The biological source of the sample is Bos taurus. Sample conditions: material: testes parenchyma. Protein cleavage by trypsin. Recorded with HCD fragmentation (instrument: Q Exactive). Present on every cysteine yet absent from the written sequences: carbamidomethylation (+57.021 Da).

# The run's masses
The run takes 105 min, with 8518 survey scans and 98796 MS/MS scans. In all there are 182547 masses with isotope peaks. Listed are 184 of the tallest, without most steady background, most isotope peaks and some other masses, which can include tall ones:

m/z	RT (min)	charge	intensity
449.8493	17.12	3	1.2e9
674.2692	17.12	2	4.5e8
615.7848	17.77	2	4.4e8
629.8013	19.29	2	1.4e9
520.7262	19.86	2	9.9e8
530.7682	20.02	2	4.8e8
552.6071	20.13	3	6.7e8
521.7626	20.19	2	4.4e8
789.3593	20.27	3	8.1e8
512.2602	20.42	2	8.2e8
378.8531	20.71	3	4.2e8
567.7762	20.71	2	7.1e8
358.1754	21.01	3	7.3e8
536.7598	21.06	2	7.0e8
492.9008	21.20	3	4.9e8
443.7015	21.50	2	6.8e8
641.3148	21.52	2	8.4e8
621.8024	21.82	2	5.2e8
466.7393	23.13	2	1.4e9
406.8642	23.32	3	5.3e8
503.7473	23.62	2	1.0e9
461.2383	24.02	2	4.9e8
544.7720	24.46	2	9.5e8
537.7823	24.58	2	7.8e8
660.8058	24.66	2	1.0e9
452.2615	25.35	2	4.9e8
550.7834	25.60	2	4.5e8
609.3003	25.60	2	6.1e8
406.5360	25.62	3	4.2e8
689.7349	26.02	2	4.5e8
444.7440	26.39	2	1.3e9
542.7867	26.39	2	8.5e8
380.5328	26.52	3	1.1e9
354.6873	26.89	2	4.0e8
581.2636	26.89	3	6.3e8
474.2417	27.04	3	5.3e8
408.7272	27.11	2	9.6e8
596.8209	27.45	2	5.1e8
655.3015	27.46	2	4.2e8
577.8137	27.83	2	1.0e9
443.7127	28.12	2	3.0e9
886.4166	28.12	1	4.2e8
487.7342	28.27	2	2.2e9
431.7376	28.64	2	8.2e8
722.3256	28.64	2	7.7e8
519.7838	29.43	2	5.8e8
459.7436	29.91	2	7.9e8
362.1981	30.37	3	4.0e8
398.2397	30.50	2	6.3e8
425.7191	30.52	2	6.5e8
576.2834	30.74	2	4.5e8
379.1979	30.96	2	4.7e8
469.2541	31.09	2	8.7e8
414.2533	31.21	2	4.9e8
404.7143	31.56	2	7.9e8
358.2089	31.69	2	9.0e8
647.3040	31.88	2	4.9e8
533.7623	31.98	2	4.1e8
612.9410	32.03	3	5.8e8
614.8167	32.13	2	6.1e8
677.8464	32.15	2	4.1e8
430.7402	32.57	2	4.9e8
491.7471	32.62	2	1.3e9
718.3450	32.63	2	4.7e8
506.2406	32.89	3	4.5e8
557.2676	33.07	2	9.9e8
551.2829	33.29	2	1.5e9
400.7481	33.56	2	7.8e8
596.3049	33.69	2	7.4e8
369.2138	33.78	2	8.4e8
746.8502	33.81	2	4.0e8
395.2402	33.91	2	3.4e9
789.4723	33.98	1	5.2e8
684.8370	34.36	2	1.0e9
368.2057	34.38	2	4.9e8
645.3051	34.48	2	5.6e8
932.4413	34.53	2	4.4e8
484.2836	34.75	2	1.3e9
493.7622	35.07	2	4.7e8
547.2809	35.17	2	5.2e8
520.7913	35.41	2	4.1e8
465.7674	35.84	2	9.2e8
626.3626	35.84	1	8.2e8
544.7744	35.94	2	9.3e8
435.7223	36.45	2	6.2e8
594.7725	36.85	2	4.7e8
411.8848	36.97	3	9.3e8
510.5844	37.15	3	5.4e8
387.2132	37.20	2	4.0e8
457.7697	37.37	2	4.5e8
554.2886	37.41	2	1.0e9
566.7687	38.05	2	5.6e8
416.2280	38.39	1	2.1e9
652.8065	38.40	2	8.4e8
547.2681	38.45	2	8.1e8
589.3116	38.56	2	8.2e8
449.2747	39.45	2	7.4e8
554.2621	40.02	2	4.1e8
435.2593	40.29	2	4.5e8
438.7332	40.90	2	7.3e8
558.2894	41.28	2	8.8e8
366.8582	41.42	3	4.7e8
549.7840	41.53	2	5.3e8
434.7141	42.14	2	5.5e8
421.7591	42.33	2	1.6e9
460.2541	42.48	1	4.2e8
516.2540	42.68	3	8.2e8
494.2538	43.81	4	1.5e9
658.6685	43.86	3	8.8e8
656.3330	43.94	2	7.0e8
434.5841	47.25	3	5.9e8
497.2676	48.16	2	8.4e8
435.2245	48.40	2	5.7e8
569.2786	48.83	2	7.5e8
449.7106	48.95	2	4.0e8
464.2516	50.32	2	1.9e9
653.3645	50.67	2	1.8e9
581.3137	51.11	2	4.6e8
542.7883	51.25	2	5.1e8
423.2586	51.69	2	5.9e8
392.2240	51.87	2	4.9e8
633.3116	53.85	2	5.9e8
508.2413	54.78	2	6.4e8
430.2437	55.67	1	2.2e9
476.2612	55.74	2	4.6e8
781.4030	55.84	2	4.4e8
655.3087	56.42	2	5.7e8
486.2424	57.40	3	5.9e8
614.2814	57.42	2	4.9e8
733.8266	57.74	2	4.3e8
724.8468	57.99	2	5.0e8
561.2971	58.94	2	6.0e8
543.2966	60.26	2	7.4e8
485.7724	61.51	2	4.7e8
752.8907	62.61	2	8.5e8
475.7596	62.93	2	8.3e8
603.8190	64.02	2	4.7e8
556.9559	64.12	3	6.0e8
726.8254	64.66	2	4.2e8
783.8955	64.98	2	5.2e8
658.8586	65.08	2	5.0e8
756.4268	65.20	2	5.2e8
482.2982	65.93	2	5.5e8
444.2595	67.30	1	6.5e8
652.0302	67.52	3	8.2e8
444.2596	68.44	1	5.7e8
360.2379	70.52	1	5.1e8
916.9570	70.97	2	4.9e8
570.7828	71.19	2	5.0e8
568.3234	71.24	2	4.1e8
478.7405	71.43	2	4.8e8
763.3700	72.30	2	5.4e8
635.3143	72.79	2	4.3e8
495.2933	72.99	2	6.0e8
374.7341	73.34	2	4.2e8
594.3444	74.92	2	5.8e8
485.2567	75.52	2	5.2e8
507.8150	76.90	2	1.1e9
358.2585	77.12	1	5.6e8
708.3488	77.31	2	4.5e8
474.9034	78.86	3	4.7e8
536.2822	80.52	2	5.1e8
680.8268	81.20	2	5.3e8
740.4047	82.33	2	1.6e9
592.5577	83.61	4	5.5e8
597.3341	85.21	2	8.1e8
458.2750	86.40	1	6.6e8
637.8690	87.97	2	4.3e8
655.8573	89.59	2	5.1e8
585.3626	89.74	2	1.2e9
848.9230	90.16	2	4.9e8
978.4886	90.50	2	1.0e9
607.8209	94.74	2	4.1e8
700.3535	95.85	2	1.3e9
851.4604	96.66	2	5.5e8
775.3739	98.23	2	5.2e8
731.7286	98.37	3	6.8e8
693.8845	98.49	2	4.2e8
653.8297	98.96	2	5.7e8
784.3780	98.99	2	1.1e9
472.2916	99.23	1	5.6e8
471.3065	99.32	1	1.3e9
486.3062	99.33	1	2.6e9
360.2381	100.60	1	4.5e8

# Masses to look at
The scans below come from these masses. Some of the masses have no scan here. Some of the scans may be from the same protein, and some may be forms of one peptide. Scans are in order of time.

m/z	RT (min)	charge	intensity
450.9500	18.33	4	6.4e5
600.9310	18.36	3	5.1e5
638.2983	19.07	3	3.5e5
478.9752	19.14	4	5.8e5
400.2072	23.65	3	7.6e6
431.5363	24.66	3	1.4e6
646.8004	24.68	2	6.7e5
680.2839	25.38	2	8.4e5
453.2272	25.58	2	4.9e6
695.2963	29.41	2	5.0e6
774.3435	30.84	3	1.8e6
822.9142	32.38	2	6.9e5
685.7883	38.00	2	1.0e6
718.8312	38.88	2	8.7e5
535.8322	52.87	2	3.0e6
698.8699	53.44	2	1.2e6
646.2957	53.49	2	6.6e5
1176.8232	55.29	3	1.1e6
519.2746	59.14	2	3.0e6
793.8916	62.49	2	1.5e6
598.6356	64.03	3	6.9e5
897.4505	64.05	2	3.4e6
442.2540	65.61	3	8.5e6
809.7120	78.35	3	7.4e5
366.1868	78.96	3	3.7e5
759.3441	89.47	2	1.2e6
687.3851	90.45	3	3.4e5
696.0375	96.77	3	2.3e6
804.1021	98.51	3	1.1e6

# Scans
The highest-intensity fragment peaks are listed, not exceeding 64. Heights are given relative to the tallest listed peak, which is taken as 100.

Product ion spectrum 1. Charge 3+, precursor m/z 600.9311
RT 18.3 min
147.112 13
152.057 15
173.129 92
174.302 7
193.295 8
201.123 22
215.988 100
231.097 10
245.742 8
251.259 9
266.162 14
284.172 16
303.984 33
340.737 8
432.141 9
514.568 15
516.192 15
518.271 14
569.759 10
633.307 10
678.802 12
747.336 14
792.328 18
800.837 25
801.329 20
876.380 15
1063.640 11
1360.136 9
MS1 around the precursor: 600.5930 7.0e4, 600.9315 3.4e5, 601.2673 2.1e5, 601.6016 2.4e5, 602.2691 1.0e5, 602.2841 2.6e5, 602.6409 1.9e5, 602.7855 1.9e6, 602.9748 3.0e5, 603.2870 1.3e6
Proposed sequence: SLDEHTNQENDAYHK
Match probability: 99%
Protein: GTP-binding protein 10 (GTPBP10, Q3MHG6)
Labelled peaks: 147.11 = y1 | 173.13 = a2 | 201.12 = b2 | 266.16 = y2-H2O | 284.17 = y2 | 518.27 = y4 | 633.31 = y5 | 678.80 = y11 2+ | 747.34 = y6 | 792.33 = y13-NH3 2+ | 800.84 = y13 2+ | 876.38 = y7

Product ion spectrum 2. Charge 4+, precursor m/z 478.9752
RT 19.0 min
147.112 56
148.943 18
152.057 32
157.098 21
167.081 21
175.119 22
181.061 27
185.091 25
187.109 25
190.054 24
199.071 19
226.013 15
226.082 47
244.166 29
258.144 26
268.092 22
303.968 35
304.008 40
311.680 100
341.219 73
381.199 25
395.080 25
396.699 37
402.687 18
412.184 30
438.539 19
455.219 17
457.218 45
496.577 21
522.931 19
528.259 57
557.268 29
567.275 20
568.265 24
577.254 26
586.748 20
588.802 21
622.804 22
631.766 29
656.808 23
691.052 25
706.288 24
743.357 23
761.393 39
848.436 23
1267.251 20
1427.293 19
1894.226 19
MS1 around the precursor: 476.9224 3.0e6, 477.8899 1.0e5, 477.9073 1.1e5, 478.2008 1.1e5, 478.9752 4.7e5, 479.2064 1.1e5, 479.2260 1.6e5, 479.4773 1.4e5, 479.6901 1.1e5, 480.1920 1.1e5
Proposed sequence: ENSPGVQDHTSPGEHPPK
Match probability: 90%
Protein: Rho GTPase activating protein 31 (ARHGAP31, A0A3Q1MUB3)
Labelled peaks: 147.11 = y1 | 226.08 = b2-H2O | 244.17 = y2 | 341.22 = y3 | 381.20 = y7 2+ | 528.26 = y15 3+ | 557.27 = y16 3+ | 743.36 = y14 2+ | 761.39 = y7

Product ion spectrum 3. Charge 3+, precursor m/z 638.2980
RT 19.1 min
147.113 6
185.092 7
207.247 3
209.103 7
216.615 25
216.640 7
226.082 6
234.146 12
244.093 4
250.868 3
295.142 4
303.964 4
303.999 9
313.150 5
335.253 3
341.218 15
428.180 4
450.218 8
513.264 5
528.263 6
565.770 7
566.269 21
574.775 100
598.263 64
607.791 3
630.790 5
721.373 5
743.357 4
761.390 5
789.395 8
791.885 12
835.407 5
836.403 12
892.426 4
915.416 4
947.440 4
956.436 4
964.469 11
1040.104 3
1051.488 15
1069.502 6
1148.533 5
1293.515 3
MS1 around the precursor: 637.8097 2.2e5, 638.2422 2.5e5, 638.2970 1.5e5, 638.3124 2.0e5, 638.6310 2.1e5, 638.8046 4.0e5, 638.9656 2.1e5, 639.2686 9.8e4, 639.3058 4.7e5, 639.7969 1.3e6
Same neutral mass as scan 2, in a different charge state and at about the same time. Recurring here: that scan's y1, y3, y7 and y14 2+.
Proposed sequence: ENSPGVQDHTSPGEHPPK
Match probability: 90%
Protein: Rho GTPase activating protein 31 (ARHGAP31, A0A3Q1MUB3)
Labelled peaks: 147.11 = y1 | 226.08 = b2-H2O | 244.09 = b2 | 341.22 = y3 | 428.18 = b4 | 743.36 = y14 2+ | 761.39 = y7 | 791.89 = y15 2+ | 835.41 = y16 2+ | 892.43 = y17 2+ | 1069.50 = y10-NH3

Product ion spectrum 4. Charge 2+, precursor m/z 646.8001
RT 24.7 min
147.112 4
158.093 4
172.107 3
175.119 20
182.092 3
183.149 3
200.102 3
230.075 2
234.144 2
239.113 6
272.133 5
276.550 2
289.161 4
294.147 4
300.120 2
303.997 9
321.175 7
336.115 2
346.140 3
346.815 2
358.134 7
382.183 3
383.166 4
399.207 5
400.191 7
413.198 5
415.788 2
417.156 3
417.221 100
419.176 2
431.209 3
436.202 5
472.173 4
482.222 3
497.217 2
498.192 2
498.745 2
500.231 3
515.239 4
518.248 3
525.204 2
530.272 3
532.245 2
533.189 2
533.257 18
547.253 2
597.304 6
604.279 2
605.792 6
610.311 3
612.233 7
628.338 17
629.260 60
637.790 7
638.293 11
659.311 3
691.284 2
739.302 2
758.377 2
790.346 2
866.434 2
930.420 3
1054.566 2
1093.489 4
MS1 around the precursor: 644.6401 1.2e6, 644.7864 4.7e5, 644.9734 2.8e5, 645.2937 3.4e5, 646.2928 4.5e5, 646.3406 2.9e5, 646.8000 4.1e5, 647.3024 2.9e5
Proposed sequence: QAYGDVEVHM(ox)K
Match probability: 90%
Protein: Receptor-type tyrosine-protein phosphatase C (PTPRC, A0AAA9S9Q3)
Labelled peaks: 147.11 = y1 | 172.11 = a2 | 182.09 = b2-H2O | 200.10 = b2 | 294.15 = y2 | 346.14 = b3-NH3 | 431.21 = y3 | 500.23 = b9 2+ | 530.27 = y4 | 547.25 = y9 2+ | 637.79 = prec-H2O 2+ | 638.29 = prec-NH3 2+ | 659.31 = y5 | 758.38 = y6 | 866.43 = y8-CH4SO | 930.42 = y8 | 1093.49 = y9

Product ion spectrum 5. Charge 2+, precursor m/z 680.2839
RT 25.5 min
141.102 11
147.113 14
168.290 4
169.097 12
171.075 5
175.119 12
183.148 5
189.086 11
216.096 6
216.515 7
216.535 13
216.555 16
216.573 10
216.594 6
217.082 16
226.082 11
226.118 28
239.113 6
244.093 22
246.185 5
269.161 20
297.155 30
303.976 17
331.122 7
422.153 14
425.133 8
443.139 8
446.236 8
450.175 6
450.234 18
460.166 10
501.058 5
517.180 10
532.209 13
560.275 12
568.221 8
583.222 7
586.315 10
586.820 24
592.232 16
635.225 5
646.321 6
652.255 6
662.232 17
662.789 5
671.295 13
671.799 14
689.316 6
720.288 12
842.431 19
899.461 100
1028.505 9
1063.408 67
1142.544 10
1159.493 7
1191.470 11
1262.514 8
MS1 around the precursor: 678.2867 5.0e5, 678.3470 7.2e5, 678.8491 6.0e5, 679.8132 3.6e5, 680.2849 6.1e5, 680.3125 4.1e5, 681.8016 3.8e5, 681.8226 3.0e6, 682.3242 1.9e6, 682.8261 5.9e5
Proposed sequence: none found

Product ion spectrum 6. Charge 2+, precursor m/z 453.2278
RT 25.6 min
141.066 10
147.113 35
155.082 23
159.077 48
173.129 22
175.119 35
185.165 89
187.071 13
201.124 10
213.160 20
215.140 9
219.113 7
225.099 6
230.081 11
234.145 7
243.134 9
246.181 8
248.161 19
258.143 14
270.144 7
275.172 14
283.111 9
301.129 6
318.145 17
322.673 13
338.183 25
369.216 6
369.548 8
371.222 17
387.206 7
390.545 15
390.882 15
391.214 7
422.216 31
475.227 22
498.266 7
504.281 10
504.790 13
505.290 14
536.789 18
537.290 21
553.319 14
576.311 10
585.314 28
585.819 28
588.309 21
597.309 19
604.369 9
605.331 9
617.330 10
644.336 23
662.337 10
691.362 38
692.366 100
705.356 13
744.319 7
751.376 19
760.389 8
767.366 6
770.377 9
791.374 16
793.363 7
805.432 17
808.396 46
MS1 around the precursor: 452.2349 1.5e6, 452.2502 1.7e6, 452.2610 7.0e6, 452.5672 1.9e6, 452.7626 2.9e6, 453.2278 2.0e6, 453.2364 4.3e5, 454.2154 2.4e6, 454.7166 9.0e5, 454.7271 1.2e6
Proposed sequence: PGYLANDR
Match probability: 98%
Protein: Radixin (RDX, Q32LP2)
Labelled peaks: 155.08 = b2 | 175.12 = y1 | 318.15 = b3 | 475.23 = y4 | 588.31 = y5 | 751.38 = y6 | 791.37 = y7-NH3 | 808.40 = y7

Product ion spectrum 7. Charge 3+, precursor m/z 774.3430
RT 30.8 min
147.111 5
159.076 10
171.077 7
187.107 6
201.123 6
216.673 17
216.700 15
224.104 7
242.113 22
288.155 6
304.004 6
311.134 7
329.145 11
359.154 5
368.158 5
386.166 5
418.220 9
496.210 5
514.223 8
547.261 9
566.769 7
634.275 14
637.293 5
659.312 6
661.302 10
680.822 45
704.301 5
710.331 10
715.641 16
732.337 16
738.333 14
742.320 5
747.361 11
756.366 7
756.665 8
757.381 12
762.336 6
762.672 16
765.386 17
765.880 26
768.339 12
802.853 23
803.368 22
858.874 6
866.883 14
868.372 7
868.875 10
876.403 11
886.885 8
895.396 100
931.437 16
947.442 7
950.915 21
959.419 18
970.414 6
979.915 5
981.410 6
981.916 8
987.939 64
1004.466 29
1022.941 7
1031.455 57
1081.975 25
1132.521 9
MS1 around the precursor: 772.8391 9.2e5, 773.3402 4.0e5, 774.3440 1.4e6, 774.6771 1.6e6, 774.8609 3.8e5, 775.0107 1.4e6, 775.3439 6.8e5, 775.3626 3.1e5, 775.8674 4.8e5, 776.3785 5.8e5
Proposed sequence: GTTSGQGQEDSRADQAANEWGR
Match probability: 99%
Protein: Serum amyloid A protein (SAA1, P35541)
Labelled peaks: 159.08 = b2 | 242.11 = b3-H2O | 329.15 = b4-H2O | 386.17 = b5-H2O | 418.22 = y3 | 514.22 = b6-H2O | 547.26 = y4 | 661.30 = y5 | 680.82 = y12 2+ | 732.34 = y6 | 738.33 = y13 2+ | 768.34 = prec-H2O 3+ | 802.85 = y14 2+ | 803.37 = y7 | 866.88 = y15 2+ | 886.89 = y16-NH3 2+ | 895.40 = y16 2+ | 931.44 = y8 | 950.92 = y17-NH3 2+ | 959.42 = y17 2+ | 987.94 = y18 2+ | 1022.94 = y19-NH3 2+ | 1031.46 = y19 2+ | 1081.98 = y20 2+
Likely co-fragmented peptide: SVTEQGAELSNEER/2 at m/z 774.86, with 187.11 = b2 | 288.16 = b3 | 634.28 = y5 | 747.36 = y6 | 876.40 = y7 | 947.44 = y8 | 1004.47 = y9 | 1132.52 = y10

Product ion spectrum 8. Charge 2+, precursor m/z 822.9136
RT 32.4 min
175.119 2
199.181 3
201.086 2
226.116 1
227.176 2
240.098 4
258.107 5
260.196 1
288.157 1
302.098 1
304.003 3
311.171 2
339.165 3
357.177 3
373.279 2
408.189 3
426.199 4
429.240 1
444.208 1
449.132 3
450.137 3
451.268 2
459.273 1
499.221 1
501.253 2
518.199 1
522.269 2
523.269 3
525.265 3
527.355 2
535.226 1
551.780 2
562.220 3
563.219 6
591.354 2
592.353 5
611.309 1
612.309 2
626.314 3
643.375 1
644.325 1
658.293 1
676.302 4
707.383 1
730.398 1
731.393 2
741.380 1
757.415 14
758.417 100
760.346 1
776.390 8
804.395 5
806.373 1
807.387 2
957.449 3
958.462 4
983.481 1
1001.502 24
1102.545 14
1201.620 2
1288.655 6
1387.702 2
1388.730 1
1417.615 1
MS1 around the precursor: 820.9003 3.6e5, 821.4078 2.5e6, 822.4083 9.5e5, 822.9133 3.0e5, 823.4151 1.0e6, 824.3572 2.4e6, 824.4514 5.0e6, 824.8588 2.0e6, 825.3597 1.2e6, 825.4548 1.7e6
Proposed sequence: EQVSVTPQPGSSSVSR
Match probability: 99%
Protein: Capping protein inhibiting regulator of actin dynamics (CRACD, F1MW73)
Labelled peaks: 175.12 = y1 | 240.10 = b2-H2O | 258.11 = b2 | 288.16 = internal SVT | 339.17 = b3-H2O | 357.18 = b3 | 426.20 = b4-H2O | 444.21 = b4 | 501.25 = y10 2+ | 525.27 = b5-H2O | 551.78 = y11 2+ | 626.31 = b6-H2O | 644.33 = b6 | 741.38 = b7 | 776.39 = y8 | 983.48 = y10-H2O | 1001.50 = y10 | 1102.55 = y11 | 1201.62 = y12 | 1288.66 = y13 | 1387.70 = y14

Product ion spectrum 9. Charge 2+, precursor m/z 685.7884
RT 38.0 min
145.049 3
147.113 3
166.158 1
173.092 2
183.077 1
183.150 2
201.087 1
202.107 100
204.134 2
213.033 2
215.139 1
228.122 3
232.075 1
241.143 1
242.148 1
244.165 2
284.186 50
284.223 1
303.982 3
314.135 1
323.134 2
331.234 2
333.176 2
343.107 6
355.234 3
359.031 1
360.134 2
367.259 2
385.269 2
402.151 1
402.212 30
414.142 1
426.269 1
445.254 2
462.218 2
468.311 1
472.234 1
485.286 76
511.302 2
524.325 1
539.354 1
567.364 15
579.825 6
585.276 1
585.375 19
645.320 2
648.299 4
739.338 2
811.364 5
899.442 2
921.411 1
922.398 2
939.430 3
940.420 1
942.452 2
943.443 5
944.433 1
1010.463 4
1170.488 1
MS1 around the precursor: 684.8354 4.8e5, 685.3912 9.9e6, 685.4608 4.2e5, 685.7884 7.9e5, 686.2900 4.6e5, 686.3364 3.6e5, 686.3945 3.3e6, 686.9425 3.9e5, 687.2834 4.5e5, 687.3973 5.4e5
Proposed sequence: EACAQYWEEGK
Match probability: 90%
Protein: Receptor-type tyrosine-protein phosphatase C (PTPRC, A0AAA9S9Q3)
Labelled peaks: 147.11 = y1 | 173.09 = a2 | 183.08 = b2-H2O | 201.09 = b2 | 204.13 = y2 | 333.18 = y3 | 343.11 = b3-H2O | 414.14 = b4-H2O | 462.22 = y4 | 648.30 = y5 | 811.36 = y6 | 921.41 = y7-H2O | 922.40 = y7-NH3 | 939.43 = y7 | 1010.46 = y8 | 1170.49 = y9

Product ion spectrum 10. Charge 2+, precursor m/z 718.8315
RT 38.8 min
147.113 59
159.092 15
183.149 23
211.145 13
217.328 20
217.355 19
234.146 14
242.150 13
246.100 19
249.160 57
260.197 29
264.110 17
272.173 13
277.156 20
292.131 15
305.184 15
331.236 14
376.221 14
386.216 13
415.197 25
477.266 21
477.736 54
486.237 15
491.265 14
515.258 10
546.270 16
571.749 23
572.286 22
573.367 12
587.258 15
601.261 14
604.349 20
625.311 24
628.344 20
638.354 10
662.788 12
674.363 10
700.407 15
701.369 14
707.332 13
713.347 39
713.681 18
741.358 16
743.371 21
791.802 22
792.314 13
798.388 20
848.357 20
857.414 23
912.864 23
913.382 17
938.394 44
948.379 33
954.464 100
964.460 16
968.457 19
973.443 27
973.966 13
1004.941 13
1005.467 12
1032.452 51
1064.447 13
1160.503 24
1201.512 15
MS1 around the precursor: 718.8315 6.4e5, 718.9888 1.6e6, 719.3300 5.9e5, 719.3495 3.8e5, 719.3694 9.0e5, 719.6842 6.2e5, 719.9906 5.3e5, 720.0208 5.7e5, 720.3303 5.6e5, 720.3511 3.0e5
Proposed sequence: LYQSM(ox)CSQYLK
Match probability: 80%
Protein: Lysosomal protective protein (CTSA, Q3MI05), if the peptide is right
Labelled peaks: 147.11 = y1 | 249.16 = a2 | 260.20 = y2 | 277.16 = b2 | 571.75 = y9-H2O 2+ | 638.35 = y5 | 798.39 = y6 | 968.46 = y8-CH4SO | 1032.45 = y8 | 1160.50 = y9

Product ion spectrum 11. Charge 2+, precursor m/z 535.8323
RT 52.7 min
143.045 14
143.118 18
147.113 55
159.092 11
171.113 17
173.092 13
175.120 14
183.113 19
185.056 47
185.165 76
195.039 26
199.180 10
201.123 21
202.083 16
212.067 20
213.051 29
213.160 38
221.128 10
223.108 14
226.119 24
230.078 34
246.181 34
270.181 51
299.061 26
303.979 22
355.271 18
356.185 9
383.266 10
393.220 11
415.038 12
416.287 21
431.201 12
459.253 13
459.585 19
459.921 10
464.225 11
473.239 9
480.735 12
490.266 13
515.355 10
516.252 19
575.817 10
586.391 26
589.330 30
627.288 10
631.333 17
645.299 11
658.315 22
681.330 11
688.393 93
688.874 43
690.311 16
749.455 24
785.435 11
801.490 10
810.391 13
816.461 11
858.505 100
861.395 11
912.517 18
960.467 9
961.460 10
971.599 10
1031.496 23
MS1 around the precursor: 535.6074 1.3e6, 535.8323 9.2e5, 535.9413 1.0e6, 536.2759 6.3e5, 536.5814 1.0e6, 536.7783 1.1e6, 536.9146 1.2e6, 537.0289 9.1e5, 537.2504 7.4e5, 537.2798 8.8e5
Proposed sequence: VLGIVVQNTK
Match probability: 99%
Protein: Adhesion G-protein coupled receptor G1 (ADGRG1, A0AAA9T2G8)
Labelled peaks: 147.11 = y1 | 185.17 = a2 | 213.16 = b2 | 270.18 = b3 | 355.27 = a4 | 383.27 = b4 | 473.24 = y4-NH3 | 490.27 = y4 | 589.33 = y5 | 688.39 = y6 | 801.49 = y7 | 858.51 = y8 | 971.60 = y9
Likely co-fragmented peptide: DNPQTHYYAVAVVK/3 at m/z 535.61, with 230.08 = b2 | 246.18 = y2 | 416.29 = y4 | 515.36 = y5 | 586.39 = y6 | 749.46 = y7 | 912.52 = y8

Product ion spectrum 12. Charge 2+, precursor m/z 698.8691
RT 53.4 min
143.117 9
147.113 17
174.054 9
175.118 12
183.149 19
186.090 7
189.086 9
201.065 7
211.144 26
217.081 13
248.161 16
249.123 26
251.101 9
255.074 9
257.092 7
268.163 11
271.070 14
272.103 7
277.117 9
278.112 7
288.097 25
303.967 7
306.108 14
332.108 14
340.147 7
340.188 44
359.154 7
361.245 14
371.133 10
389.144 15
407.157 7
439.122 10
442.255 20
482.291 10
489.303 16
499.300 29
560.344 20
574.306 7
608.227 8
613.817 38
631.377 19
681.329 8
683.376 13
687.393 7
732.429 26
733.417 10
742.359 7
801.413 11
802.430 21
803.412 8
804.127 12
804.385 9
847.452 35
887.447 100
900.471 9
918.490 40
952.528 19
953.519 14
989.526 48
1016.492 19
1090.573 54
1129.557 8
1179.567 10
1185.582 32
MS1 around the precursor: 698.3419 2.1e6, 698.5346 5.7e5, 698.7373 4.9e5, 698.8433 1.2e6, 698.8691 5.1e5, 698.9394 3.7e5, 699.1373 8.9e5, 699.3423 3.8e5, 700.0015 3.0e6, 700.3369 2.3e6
Proposed sequence: GLPLEPGTQVEEK
Match probability: 90%
Protein: Rho GTPase activating protein 31 (ARHGAP31, A0A3Q1MUB3)
Labelled peaks: 143.12 = a2 | 147.11 = y1 | 268.16 = b3 | 613.82 = y11 2+ | 887.45 = y8 | 1016.49 = y9

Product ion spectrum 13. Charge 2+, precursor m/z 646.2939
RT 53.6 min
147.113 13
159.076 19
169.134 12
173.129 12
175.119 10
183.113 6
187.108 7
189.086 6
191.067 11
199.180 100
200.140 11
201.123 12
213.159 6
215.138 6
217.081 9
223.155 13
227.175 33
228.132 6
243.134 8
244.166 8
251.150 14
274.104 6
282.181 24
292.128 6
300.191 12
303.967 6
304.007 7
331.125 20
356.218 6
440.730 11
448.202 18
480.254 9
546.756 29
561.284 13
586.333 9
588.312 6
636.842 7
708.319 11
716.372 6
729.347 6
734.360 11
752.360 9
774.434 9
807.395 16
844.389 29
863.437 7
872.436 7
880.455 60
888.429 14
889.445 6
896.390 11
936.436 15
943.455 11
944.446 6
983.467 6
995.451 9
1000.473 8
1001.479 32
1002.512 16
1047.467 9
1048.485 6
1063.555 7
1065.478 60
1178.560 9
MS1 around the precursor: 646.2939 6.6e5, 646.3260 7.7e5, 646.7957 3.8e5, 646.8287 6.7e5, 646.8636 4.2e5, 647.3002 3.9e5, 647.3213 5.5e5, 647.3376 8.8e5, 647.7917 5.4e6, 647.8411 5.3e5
Proposed sequence: HIYSLDDVGTGD
Match probability: 99%
Protein: RecQ-mediated genome instability protein 2 (RMI2, A5PJU7)
Labelled peaks: 191.07 = y2 | 223.16 = a2 | 251.15 = b2 | 274.10 = y3-H2O | 331.13 = y4-H2O | 448.20 = y5 | 729.35 = b6 | 844.39 = b7 | 943.46 = b8 | 1000.47 = b9

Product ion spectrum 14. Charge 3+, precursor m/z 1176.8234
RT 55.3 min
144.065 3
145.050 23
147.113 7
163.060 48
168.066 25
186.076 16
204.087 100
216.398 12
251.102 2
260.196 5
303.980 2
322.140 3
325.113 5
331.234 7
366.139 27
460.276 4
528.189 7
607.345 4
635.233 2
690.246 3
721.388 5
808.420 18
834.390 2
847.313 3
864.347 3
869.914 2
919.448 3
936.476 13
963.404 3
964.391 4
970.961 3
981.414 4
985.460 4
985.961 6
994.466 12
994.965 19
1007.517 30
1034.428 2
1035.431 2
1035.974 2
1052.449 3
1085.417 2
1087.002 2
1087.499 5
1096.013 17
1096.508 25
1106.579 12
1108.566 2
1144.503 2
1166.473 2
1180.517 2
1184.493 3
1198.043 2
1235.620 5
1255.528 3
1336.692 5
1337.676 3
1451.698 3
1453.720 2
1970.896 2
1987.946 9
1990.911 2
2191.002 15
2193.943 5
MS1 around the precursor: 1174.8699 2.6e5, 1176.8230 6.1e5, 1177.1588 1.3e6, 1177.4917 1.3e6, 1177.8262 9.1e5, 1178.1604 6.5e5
Proposed sequence: SYATN(HexNAc2Hex7)DTEVAQSNFEALK
Match probability: 90%
Protein: Lysosomal protective protein (CTSA, Q3MI05)
Labelled peaks: 144.07 = ox HexNAc fragment | 147.11 = y1 | 168.07 = ox HexNAc-2H2O | 186.08 = ox HexNAc-H2O | 204.09 = ox HexNAc | 251.10 = b2 | 260.20 = y2 | 322.14 = b3 | 331.23 = y3 | 366.14 = ox HexHexNAc | 460.28 = y4 | 528.19 = ox Hex2HexNAc | 607.35 = y5 | 635.23 = b6-NH3 | 721.39 = y6 | 808.42 = y7 | 864.35 = b8-H2O | 919.45 = y8-NH3 | 936.48 = y8 | 963.40 = b9-H2O | 964.39 = b9-NH3 | 981.41 = b9 | 994.47 = Y0 2+ | 994.97 = Y0 2+ isotope | 1007.52 = y9 | 1034.43 = b10-H2O | 1035.43 = b10-NH3 | 1052.45 = b10 | 1096.01 = Y1 2+ | 1096.51 = Y1 2+ isotope | 1106.58 = y10 | 1180.52 = b11 | 1235.62 = y11 | 1336.69 = y12 | 1451.70 = y13 | 1987.95 = Y0 | 2191.00 = Y1

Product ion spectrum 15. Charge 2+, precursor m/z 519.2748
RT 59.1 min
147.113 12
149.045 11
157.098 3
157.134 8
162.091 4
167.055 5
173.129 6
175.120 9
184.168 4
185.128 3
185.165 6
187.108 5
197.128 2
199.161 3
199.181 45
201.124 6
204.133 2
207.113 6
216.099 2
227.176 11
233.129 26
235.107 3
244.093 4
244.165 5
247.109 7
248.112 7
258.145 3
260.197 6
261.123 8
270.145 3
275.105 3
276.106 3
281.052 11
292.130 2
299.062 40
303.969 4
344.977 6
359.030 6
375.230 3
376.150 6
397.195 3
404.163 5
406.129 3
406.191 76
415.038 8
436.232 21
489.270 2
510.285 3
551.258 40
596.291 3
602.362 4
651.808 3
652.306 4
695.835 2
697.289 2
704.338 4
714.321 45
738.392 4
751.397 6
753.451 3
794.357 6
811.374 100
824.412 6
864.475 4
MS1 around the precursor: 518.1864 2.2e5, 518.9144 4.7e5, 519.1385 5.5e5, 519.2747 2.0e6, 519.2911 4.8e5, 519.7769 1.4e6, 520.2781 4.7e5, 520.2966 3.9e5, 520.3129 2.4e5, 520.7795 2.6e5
Proposed sequence: IIPYDFNR
Match probability: 99%
Protein: Receptor-type tyrosine-protein phosphatase C (PTPRC, A0AAA9S9Q3)
Labelled peaks: 175.12 = y1 | 199.18 = a2 | 227.18 = b2 | 233.13 = internal PY-CO | 261.12 = internal PY | 376.15 = internal PYD | 406.19 = y6 2+ | 436.23 = y3 | 551.26 = y4 | 697.29 = y5-NH3 | 714.32 = y5 | 811.37 = y6

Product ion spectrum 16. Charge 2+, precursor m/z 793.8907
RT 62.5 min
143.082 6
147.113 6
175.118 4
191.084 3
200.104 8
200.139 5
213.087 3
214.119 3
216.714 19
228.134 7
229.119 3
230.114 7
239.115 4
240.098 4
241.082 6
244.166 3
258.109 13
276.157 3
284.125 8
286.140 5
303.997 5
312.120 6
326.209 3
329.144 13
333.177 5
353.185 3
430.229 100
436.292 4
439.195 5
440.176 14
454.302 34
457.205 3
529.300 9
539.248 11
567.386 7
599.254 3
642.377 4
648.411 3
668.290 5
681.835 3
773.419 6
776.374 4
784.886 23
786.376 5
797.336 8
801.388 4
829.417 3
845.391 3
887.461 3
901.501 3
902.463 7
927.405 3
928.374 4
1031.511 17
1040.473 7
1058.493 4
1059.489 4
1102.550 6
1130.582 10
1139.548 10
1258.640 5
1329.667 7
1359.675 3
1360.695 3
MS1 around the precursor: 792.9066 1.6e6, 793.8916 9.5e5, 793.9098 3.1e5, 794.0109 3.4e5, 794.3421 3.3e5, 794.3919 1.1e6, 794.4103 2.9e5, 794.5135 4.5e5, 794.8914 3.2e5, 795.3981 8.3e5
Proposed sequence: QEAQVEEMLVPGEK
Match probability: 99%
Protein: Capping protein inhibiting regulator of actin dynamics (CRACD, F1MW73)
Labelled peaks: 147.11 = y1 | 200.10 = internal AQ | 200.14 = internal QV-CO | 228.13 = internal QV | 229.12 = internal VE | 230.11 = a2 | 240.10 = b2-H2O | 241.08 = b2-NH3 | 258.11 = b2 | 276.16 = y2 | 284.13 = internal PGE | 312.12 = b3-NH3 | 329.14 = b3 | 333.18 = y3 | 430.23 = y4 | 439.20 = b4-H2O | 440.18 = b4-NH3 | 457.21 = b4 | 529.30 = y5 | 539.25 = b5-NH3 | 642.38 = y6 | 668.29 = b6-NH3 | 773.42 = y7 | 784.89 = prec-H2O 2+ | 797.34 = b7-NH3 | 902.46 = y8 | 927.41 = b8-H2O | 928.37 = b8-NH3 | 1031.51 = y9 | 1040.47 = b9-H2O | 1058.49 = b9 | 1059.49 = b9 isotope | 1130.58 = y10 | 1139.55 = b10-H2O | 1258.64 = y11 | 1329.67 = y12

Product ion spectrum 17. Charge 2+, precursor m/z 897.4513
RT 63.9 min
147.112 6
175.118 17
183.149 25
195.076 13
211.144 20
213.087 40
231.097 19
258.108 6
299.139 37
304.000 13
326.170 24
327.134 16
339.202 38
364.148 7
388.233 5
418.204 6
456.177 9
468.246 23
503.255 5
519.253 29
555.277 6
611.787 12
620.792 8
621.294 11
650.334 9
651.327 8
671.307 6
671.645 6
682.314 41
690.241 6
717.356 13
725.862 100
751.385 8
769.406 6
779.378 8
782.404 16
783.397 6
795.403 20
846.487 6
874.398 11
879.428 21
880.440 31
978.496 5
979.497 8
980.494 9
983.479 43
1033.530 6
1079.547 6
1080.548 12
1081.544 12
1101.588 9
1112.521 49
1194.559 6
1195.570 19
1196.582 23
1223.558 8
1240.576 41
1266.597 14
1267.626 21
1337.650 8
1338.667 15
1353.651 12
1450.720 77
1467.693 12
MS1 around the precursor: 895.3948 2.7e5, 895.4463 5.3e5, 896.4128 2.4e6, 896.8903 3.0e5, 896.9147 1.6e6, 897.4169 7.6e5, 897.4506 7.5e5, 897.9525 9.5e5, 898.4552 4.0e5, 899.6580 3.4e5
Proposed sequence: ETIPLQESTLYTQDR
Match probability: 99%
Protein: Palmitoyl-protein thioesterase 1 (PPT1, P45478)
Labelled peaks: 175.12 = y1 | 183.15 = internal IP-CO | 211.14 = internal IP | 213.09 = b2-H2O | 231.10 = b2 | 258.11 = internal QE | 326.17 = b3-H2O | 339.20 = internal PLQ | 418.20 = y3 | 468.25 = internal PLQE | 519.25 = y4 | 555.28 = internal PLQES | 611.79 = y10-H2O 2+ | 620.79 = y10 2+ | 621.29 = y10 2+ isotope | 682.31 = y5 | 717.36 = y12-NH3 2+ | 725.86 = y12 2+ | 782.40 = y13 2+ | 795.40 = y6 | 879.43 = y7-NH3 | 880.44 = b8-H2O | 983.48 = y8 | 1112.52 = y9 | 1223.56 = y10-NH3 | 1240.58 = y10 | 1353.65 = y11 | 1450.72 = y12
Likely co-fragmented peptide: YYEAADTVTQFDNVR/2 at m/z 896.42, with 327.13 = b2 | 388.23 = y3 | 456.18 = b3 | 503.26 = y4 | 978.50 = y8 | 1079.55 = y9

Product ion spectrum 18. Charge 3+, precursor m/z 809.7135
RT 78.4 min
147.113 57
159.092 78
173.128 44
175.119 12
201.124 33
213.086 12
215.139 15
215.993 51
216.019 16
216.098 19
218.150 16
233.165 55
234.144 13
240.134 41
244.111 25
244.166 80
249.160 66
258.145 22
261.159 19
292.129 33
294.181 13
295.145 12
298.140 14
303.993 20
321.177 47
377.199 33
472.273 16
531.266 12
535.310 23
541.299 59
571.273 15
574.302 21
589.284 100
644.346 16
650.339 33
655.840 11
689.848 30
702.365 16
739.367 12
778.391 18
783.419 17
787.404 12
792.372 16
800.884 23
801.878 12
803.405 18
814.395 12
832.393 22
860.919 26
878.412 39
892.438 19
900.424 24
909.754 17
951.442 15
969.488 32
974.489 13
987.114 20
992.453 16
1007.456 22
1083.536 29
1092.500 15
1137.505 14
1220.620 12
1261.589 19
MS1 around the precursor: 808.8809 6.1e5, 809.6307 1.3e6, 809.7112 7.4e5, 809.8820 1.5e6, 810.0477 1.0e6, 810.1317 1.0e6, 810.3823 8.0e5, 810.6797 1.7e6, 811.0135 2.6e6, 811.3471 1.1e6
Proposed sequence: TVYQYQFNNWNGEELPAEPK
Match probability: 90%
Protein: Receptor-type tyrosine-protein phosphatase C (PTPRC, A0AAA9S9Q3)
Labelled peaks: 147.11 = y1 | 159.09 = Imm-W | 173.13 = a2 | 201.12 = b2 | 244.17 = y2 | 298.14 = internal PAE | 541.30 = y5 | 783.42 = y7 | 969.49 = y9 | 1083.54 = y10

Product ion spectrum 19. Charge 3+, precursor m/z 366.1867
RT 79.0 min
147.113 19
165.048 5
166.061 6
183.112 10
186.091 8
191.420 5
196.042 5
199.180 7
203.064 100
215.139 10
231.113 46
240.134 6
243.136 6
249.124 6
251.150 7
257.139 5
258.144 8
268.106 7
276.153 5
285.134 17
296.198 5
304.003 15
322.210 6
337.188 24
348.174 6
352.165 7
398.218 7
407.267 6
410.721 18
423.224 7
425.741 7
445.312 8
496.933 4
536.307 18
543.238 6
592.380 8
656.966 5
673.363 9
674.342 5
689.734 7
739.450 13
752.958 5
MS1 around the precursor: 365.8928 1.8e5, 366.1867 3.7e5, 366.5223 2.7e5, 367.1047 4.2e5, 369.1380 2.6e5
Proposed sequence: EFFHLFEK
Match probability: 99%
Protein: GTP-binding protein 10 (GTPBP10, Q3MHG6)
Labelled peaks: 147.11 = y1 | 249.12 = a2 | 258.14 = y2-H2O | 276.15 = y2 | 337.19 = y5 2+ | 398.22 = internal FHL | 410.72 = y6 2+ | 423.22 = y3 | 536.31 = y4 | 543.24 = b4-H2O | 673.36 = y5 | 674.34 = b5

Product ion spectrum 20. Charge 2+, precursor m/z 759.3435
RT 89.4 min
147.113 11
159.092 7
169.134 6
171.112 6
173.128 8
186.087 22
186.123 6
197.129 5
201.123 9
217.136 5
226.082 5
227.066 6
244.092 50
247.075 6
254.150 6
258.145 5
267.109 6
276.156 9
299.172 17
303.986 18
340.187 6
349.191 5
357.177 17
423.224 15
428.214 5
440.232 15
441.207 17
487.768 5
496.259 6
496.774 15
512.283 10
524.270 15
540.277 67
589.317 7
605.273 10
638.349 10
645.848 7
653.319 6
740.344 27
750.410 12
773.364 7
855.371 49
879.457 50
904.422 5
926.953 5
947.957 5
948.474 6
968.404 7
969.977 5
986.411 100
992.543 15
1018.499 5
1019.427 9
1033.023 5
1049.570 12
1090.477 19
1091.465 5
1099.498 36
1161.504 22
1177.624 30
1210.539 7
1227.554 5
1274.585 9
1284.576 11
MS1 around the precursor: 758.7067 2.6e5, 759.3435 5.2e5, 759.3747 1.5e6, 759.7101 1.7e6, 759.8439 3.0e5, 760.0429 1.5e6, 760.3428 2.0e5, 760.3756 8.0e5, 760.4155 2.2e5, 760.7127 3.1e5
Proposed sequence: DQLAADMYNFMAK
Match probability: 99%
Protein: Rho GTPase-activating protein 17 (ARHGAP17, F1N458)
Labelled peaks: 147.11 = y1 | 201.12 = y2-NH3 | 226.08 = b2-H2O | 227.07 = b2-NH3 | 244.09 = b2 | 349.19 = y3 | 357.18 = b3 | 428.21 = b4 | 496.26 = y4 | 773.36 = y6 | 1019.43 = y8 | 1090.48 = y9 | 1161.50 = y10 | 1274.59 = y11
Likely co-fragmented peptide: TTTHVPLELGQIMDSETFEK/3 at m/z 759.38, with 276.16 = y2 | 423.22 = y3 | 441.21 = b4 | 524.27 = y4 | 540.28 = b5 | 740.34 = y6 | 750.41 = b7 | 855.37 = y7 | 879.46 = b8 | 986.41 = y8 | 992.54 = b9 | 1049.57 = b10 | 1099.50 = y9 | 1177.62 = b11 | 1227.55 = y10 | 1284.58 = y11

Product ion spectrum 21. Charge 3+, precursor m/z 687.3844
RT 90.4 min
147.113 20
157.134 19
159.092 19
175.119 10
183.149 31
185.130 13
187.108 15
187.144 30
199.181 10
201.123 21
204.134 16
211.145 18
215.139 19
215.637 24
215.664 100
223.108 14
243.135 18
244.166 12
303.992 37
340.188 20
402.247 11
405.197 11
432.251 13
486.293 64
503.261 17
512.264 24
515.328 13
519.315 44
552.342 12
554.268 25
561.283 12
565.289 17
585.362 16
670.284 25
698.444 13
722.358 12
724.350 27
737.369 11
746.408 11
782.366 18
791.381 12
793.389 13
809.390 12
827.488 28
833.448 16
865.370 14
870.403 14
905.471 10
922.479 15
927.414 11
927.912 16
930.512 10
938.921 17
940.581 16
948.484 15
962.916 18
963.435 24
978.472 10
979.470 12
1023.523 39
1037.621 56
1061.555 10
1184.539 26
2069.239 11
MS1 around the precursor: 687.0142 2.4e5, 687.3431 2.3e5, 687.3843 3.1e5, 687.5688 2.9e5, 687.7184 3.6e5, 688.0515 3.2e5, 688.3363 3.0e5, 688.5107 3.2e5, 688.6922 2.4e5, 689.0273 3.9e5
Proposed sequence: GQRPDPASLTPLEIVPLEK
Match probability: 99%
Protein: Rho GTPase activating protein 31 (ARHGAP31, A0A3Q1MUB3)
Labelled peaks: 147.11 = y1 | 340.19 = internal PLE | 405.20 = b8 2+ | 486.29 = y4 | 503.26 = b10-H2O 2+ | 512.26 = b10 2+ | 519.32 = y9 2+ | 552.34 = internal PLEIV | 554.27 = b5 | 585.36 = y5 | 698.44 = y6 | 722.36 = b7 | 791.38 = b8-H2O | 809.39 = b8 | 827.49 = y7 | 922.48 = b9 | 1023.52 = b10 | 1037.62 = y9

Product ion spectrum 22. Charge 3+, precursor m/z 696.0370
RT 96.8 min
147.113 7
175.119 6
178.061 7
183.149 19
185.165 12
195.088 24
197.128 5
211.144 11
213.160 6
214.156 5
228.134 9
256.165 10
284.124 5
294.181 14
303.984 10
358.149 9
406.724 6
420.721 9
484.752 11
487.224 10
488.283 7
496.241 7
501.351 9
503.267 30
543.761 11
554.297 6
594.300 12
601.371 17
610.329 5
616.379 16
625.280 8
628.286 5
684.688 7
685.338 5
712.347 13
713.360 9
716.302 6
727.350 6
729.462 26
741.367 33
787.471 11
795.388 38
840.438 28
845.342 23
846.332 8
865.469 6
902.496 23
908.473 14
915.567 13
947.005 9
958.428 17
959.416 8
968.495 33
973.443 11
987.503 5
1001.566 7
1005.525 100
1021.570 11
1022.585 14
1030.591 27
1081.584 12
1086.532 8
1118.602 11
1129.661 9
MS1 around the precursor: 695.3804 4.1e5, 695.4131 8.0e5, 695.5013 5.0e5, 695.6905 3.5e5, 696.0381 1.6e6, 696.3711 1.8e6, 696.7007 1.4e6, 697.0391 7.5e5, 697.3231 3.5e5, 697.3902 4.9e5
Proposed sequence: LSHNAAFVQLPIGLESDFK
Match probability: 99%
Protein: Elongation factor G, mitochondrial (GFM1, A0AAA9TGR1)
Labelled peaks: 147.11 = y1 | 183.15 = internal LP-CO | 211.14 = internal LP | 228.13 = internal VQ | 294.18 = y2 | 420.72 = b8 2+ | 484.75 = b9 2+ | 488.28 = internal FVQL | 496.24 = y4 | 503.27 = y9 2+ | 594.30 = b6 | 625.28 = y5 | 741.37 = b7 | 795.39 = y7 | 840.44 = b8 | 908.47 = y8 | 968.50 = b9 | 1005.53 = y9 | 1081.58 = b10 | 1118.60 = y10
Likely co-fragmented peptide: GHYTEGAELVDSVLDVVRK/3 at m/z 696.37, with 195.09 = b2 | 358.15 = b3 | 501.35 = y4 | 616.38 = y5 | 716.30 = b7 | 729.46 = y6 | 845.34 = b8 | 915.57 = y8 | 958.43 = b9 | 1030.59 = y9 | 1129.66 = y10

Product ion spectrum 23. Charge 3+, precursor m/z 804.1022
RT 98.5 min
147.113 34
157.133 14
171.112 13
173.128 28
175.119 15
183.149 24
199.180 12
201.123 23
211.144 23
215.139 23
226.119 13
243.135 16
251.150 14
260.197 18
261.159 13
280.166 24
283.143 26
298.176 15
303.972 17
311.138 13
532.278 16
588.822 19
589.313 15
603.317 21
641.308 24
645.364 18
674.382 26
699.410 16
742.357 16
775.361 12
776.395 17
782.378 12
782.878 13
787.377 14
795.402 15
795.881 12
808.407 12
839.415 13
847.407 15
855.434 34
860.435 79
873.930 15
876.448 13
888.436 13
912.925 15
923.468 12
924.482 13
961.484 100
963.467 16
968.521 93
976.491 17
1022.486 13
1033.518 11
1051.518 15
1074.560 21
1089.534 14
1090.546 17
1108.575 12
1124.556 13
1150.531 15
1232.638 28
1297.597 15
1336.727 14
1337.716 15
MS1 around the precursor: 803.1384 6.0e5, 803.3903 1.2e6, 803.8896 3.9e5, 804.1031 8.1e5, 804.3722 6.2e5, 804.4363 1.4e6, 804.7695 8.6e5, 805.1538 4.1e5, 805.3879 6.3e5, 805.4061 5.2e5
Proposed sequence: TVEFQHIIPISAITGEGIDELK
Match probability: 99%
Protein: GTP-binding protein 10 (GTPBP10, Q3MHG6)
Labelled peaks: 147.11 = y1 | 173.13 = a2 | 201.12 = b2 | 260.20 = y2 | 280.17 = internal PIS-H2O | 298.18 = internal PIS | 742.36 = b6 | 855.43 = b7 | 860.44 = y8 | 961.48 = y9 | 968.52 = b8 | 1074.56 = y10 | 1232.64 = y12 | 1336.73 = b12

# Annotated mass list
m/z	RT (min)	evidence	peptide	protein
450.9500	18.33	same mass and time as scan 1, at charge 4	SLDEHTNQENDAYHK	GTPBP10
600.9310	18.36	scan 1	SLDEHTNQENDAYHK	GTPBP10
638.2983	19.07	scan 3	ENSPGVQDHTSPGEHPPK	ARHGAP31
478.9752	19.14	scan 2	ENSPGVQDHTSPGEHPPK	ARHGAP31
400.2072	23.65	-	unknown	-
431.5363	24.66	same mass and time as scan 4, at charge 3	QAYGDVEVHM(ox)K	PTPRC
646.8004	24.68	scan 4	QAYGDVEVHM(ox)K	PTPRC
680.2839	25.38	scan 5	unknown	-
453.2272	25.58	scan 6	PGYLANDR	RDX
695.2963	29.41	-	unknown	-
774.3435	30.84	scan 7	GTTSGQGQEDSRADQAANEWGR	SAA1
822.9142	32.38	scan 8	EQVSVTPQPGSSSVSR	CRACD
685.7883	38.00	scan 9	EACAQYWEEGK	PTPRC
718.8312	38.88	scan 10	LYQSM(ox)CSQYLK (uncertain)	CTSA, if the peptide is right
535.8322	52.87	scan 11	VLGIVVQNTK	ADGRG1
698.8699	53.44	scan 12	GLPLEPGTQVEEK	ARHGAP31
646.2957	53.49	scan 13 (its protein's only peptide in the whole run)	HIYSLDDVGTGD	RMI2 (rests on one peptide)
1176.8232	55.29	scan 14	SYATN(HexNAc2Hex7)DTEVAQSNFEALK	CTSA
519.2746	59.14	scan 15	IIPYDFNR	PTPRC
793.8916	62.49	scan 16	QEAQVEEMLVPGEK	CRACD
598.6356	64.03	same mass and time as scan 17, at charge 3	ETIPLQESTLYTQDR	PPT1
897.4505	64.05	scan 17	ETIPLQESTLYTQDR	PPT1
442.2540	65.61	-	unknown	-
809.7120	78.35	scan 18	TVYQYQFNNWNGEELPAEPK	PTPRC
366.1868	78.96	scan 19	EFFHLFEK	GTPBP10
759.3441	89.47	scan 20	DQLAADMYNFMAK	ARHGAP17
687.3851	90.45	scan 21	GQRPDPASLTPLEIVPLEK	ARHGAP31
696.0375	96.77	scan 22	LSHNAAFVQLPIGLESDFK	GFM1
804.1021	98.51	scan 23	TVEFQHIIPISAITGEGIDELK	GTPBP10

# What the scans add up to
- Scans 1, 19 and 23: 3 peptides of GTP-binding protein 10 (GTPBP10, Q3MHG6). These scans cover residues 301-308, 315-336 and 342-356 of its 387 residues.
- Scans 2, 3, 12 and 21: 3 peptides of Rho GTPase activating protein 31 (ARHGAP31, A0A3Q1MUB3). These scans cover residues 575-587, 751-769 and 1077-1094 of its 1451 residues.
- Scans 4, 9, 15 and 18: 4 peptides of Receptor-type tyrosine-protein phosphatase C (PTPRC, A0AAA9S9Q3). These scans cover residues 1006-1013, 1099-1120 and 1145-1164 of its 1334 residues.
- Scans 8 and 16: 2 peptides of Capping protein inhibiting regulator of actin dynamics (CRACD, F1MW73). These scans cover residues 578-591 and 1200-1215 of its 1308 residues.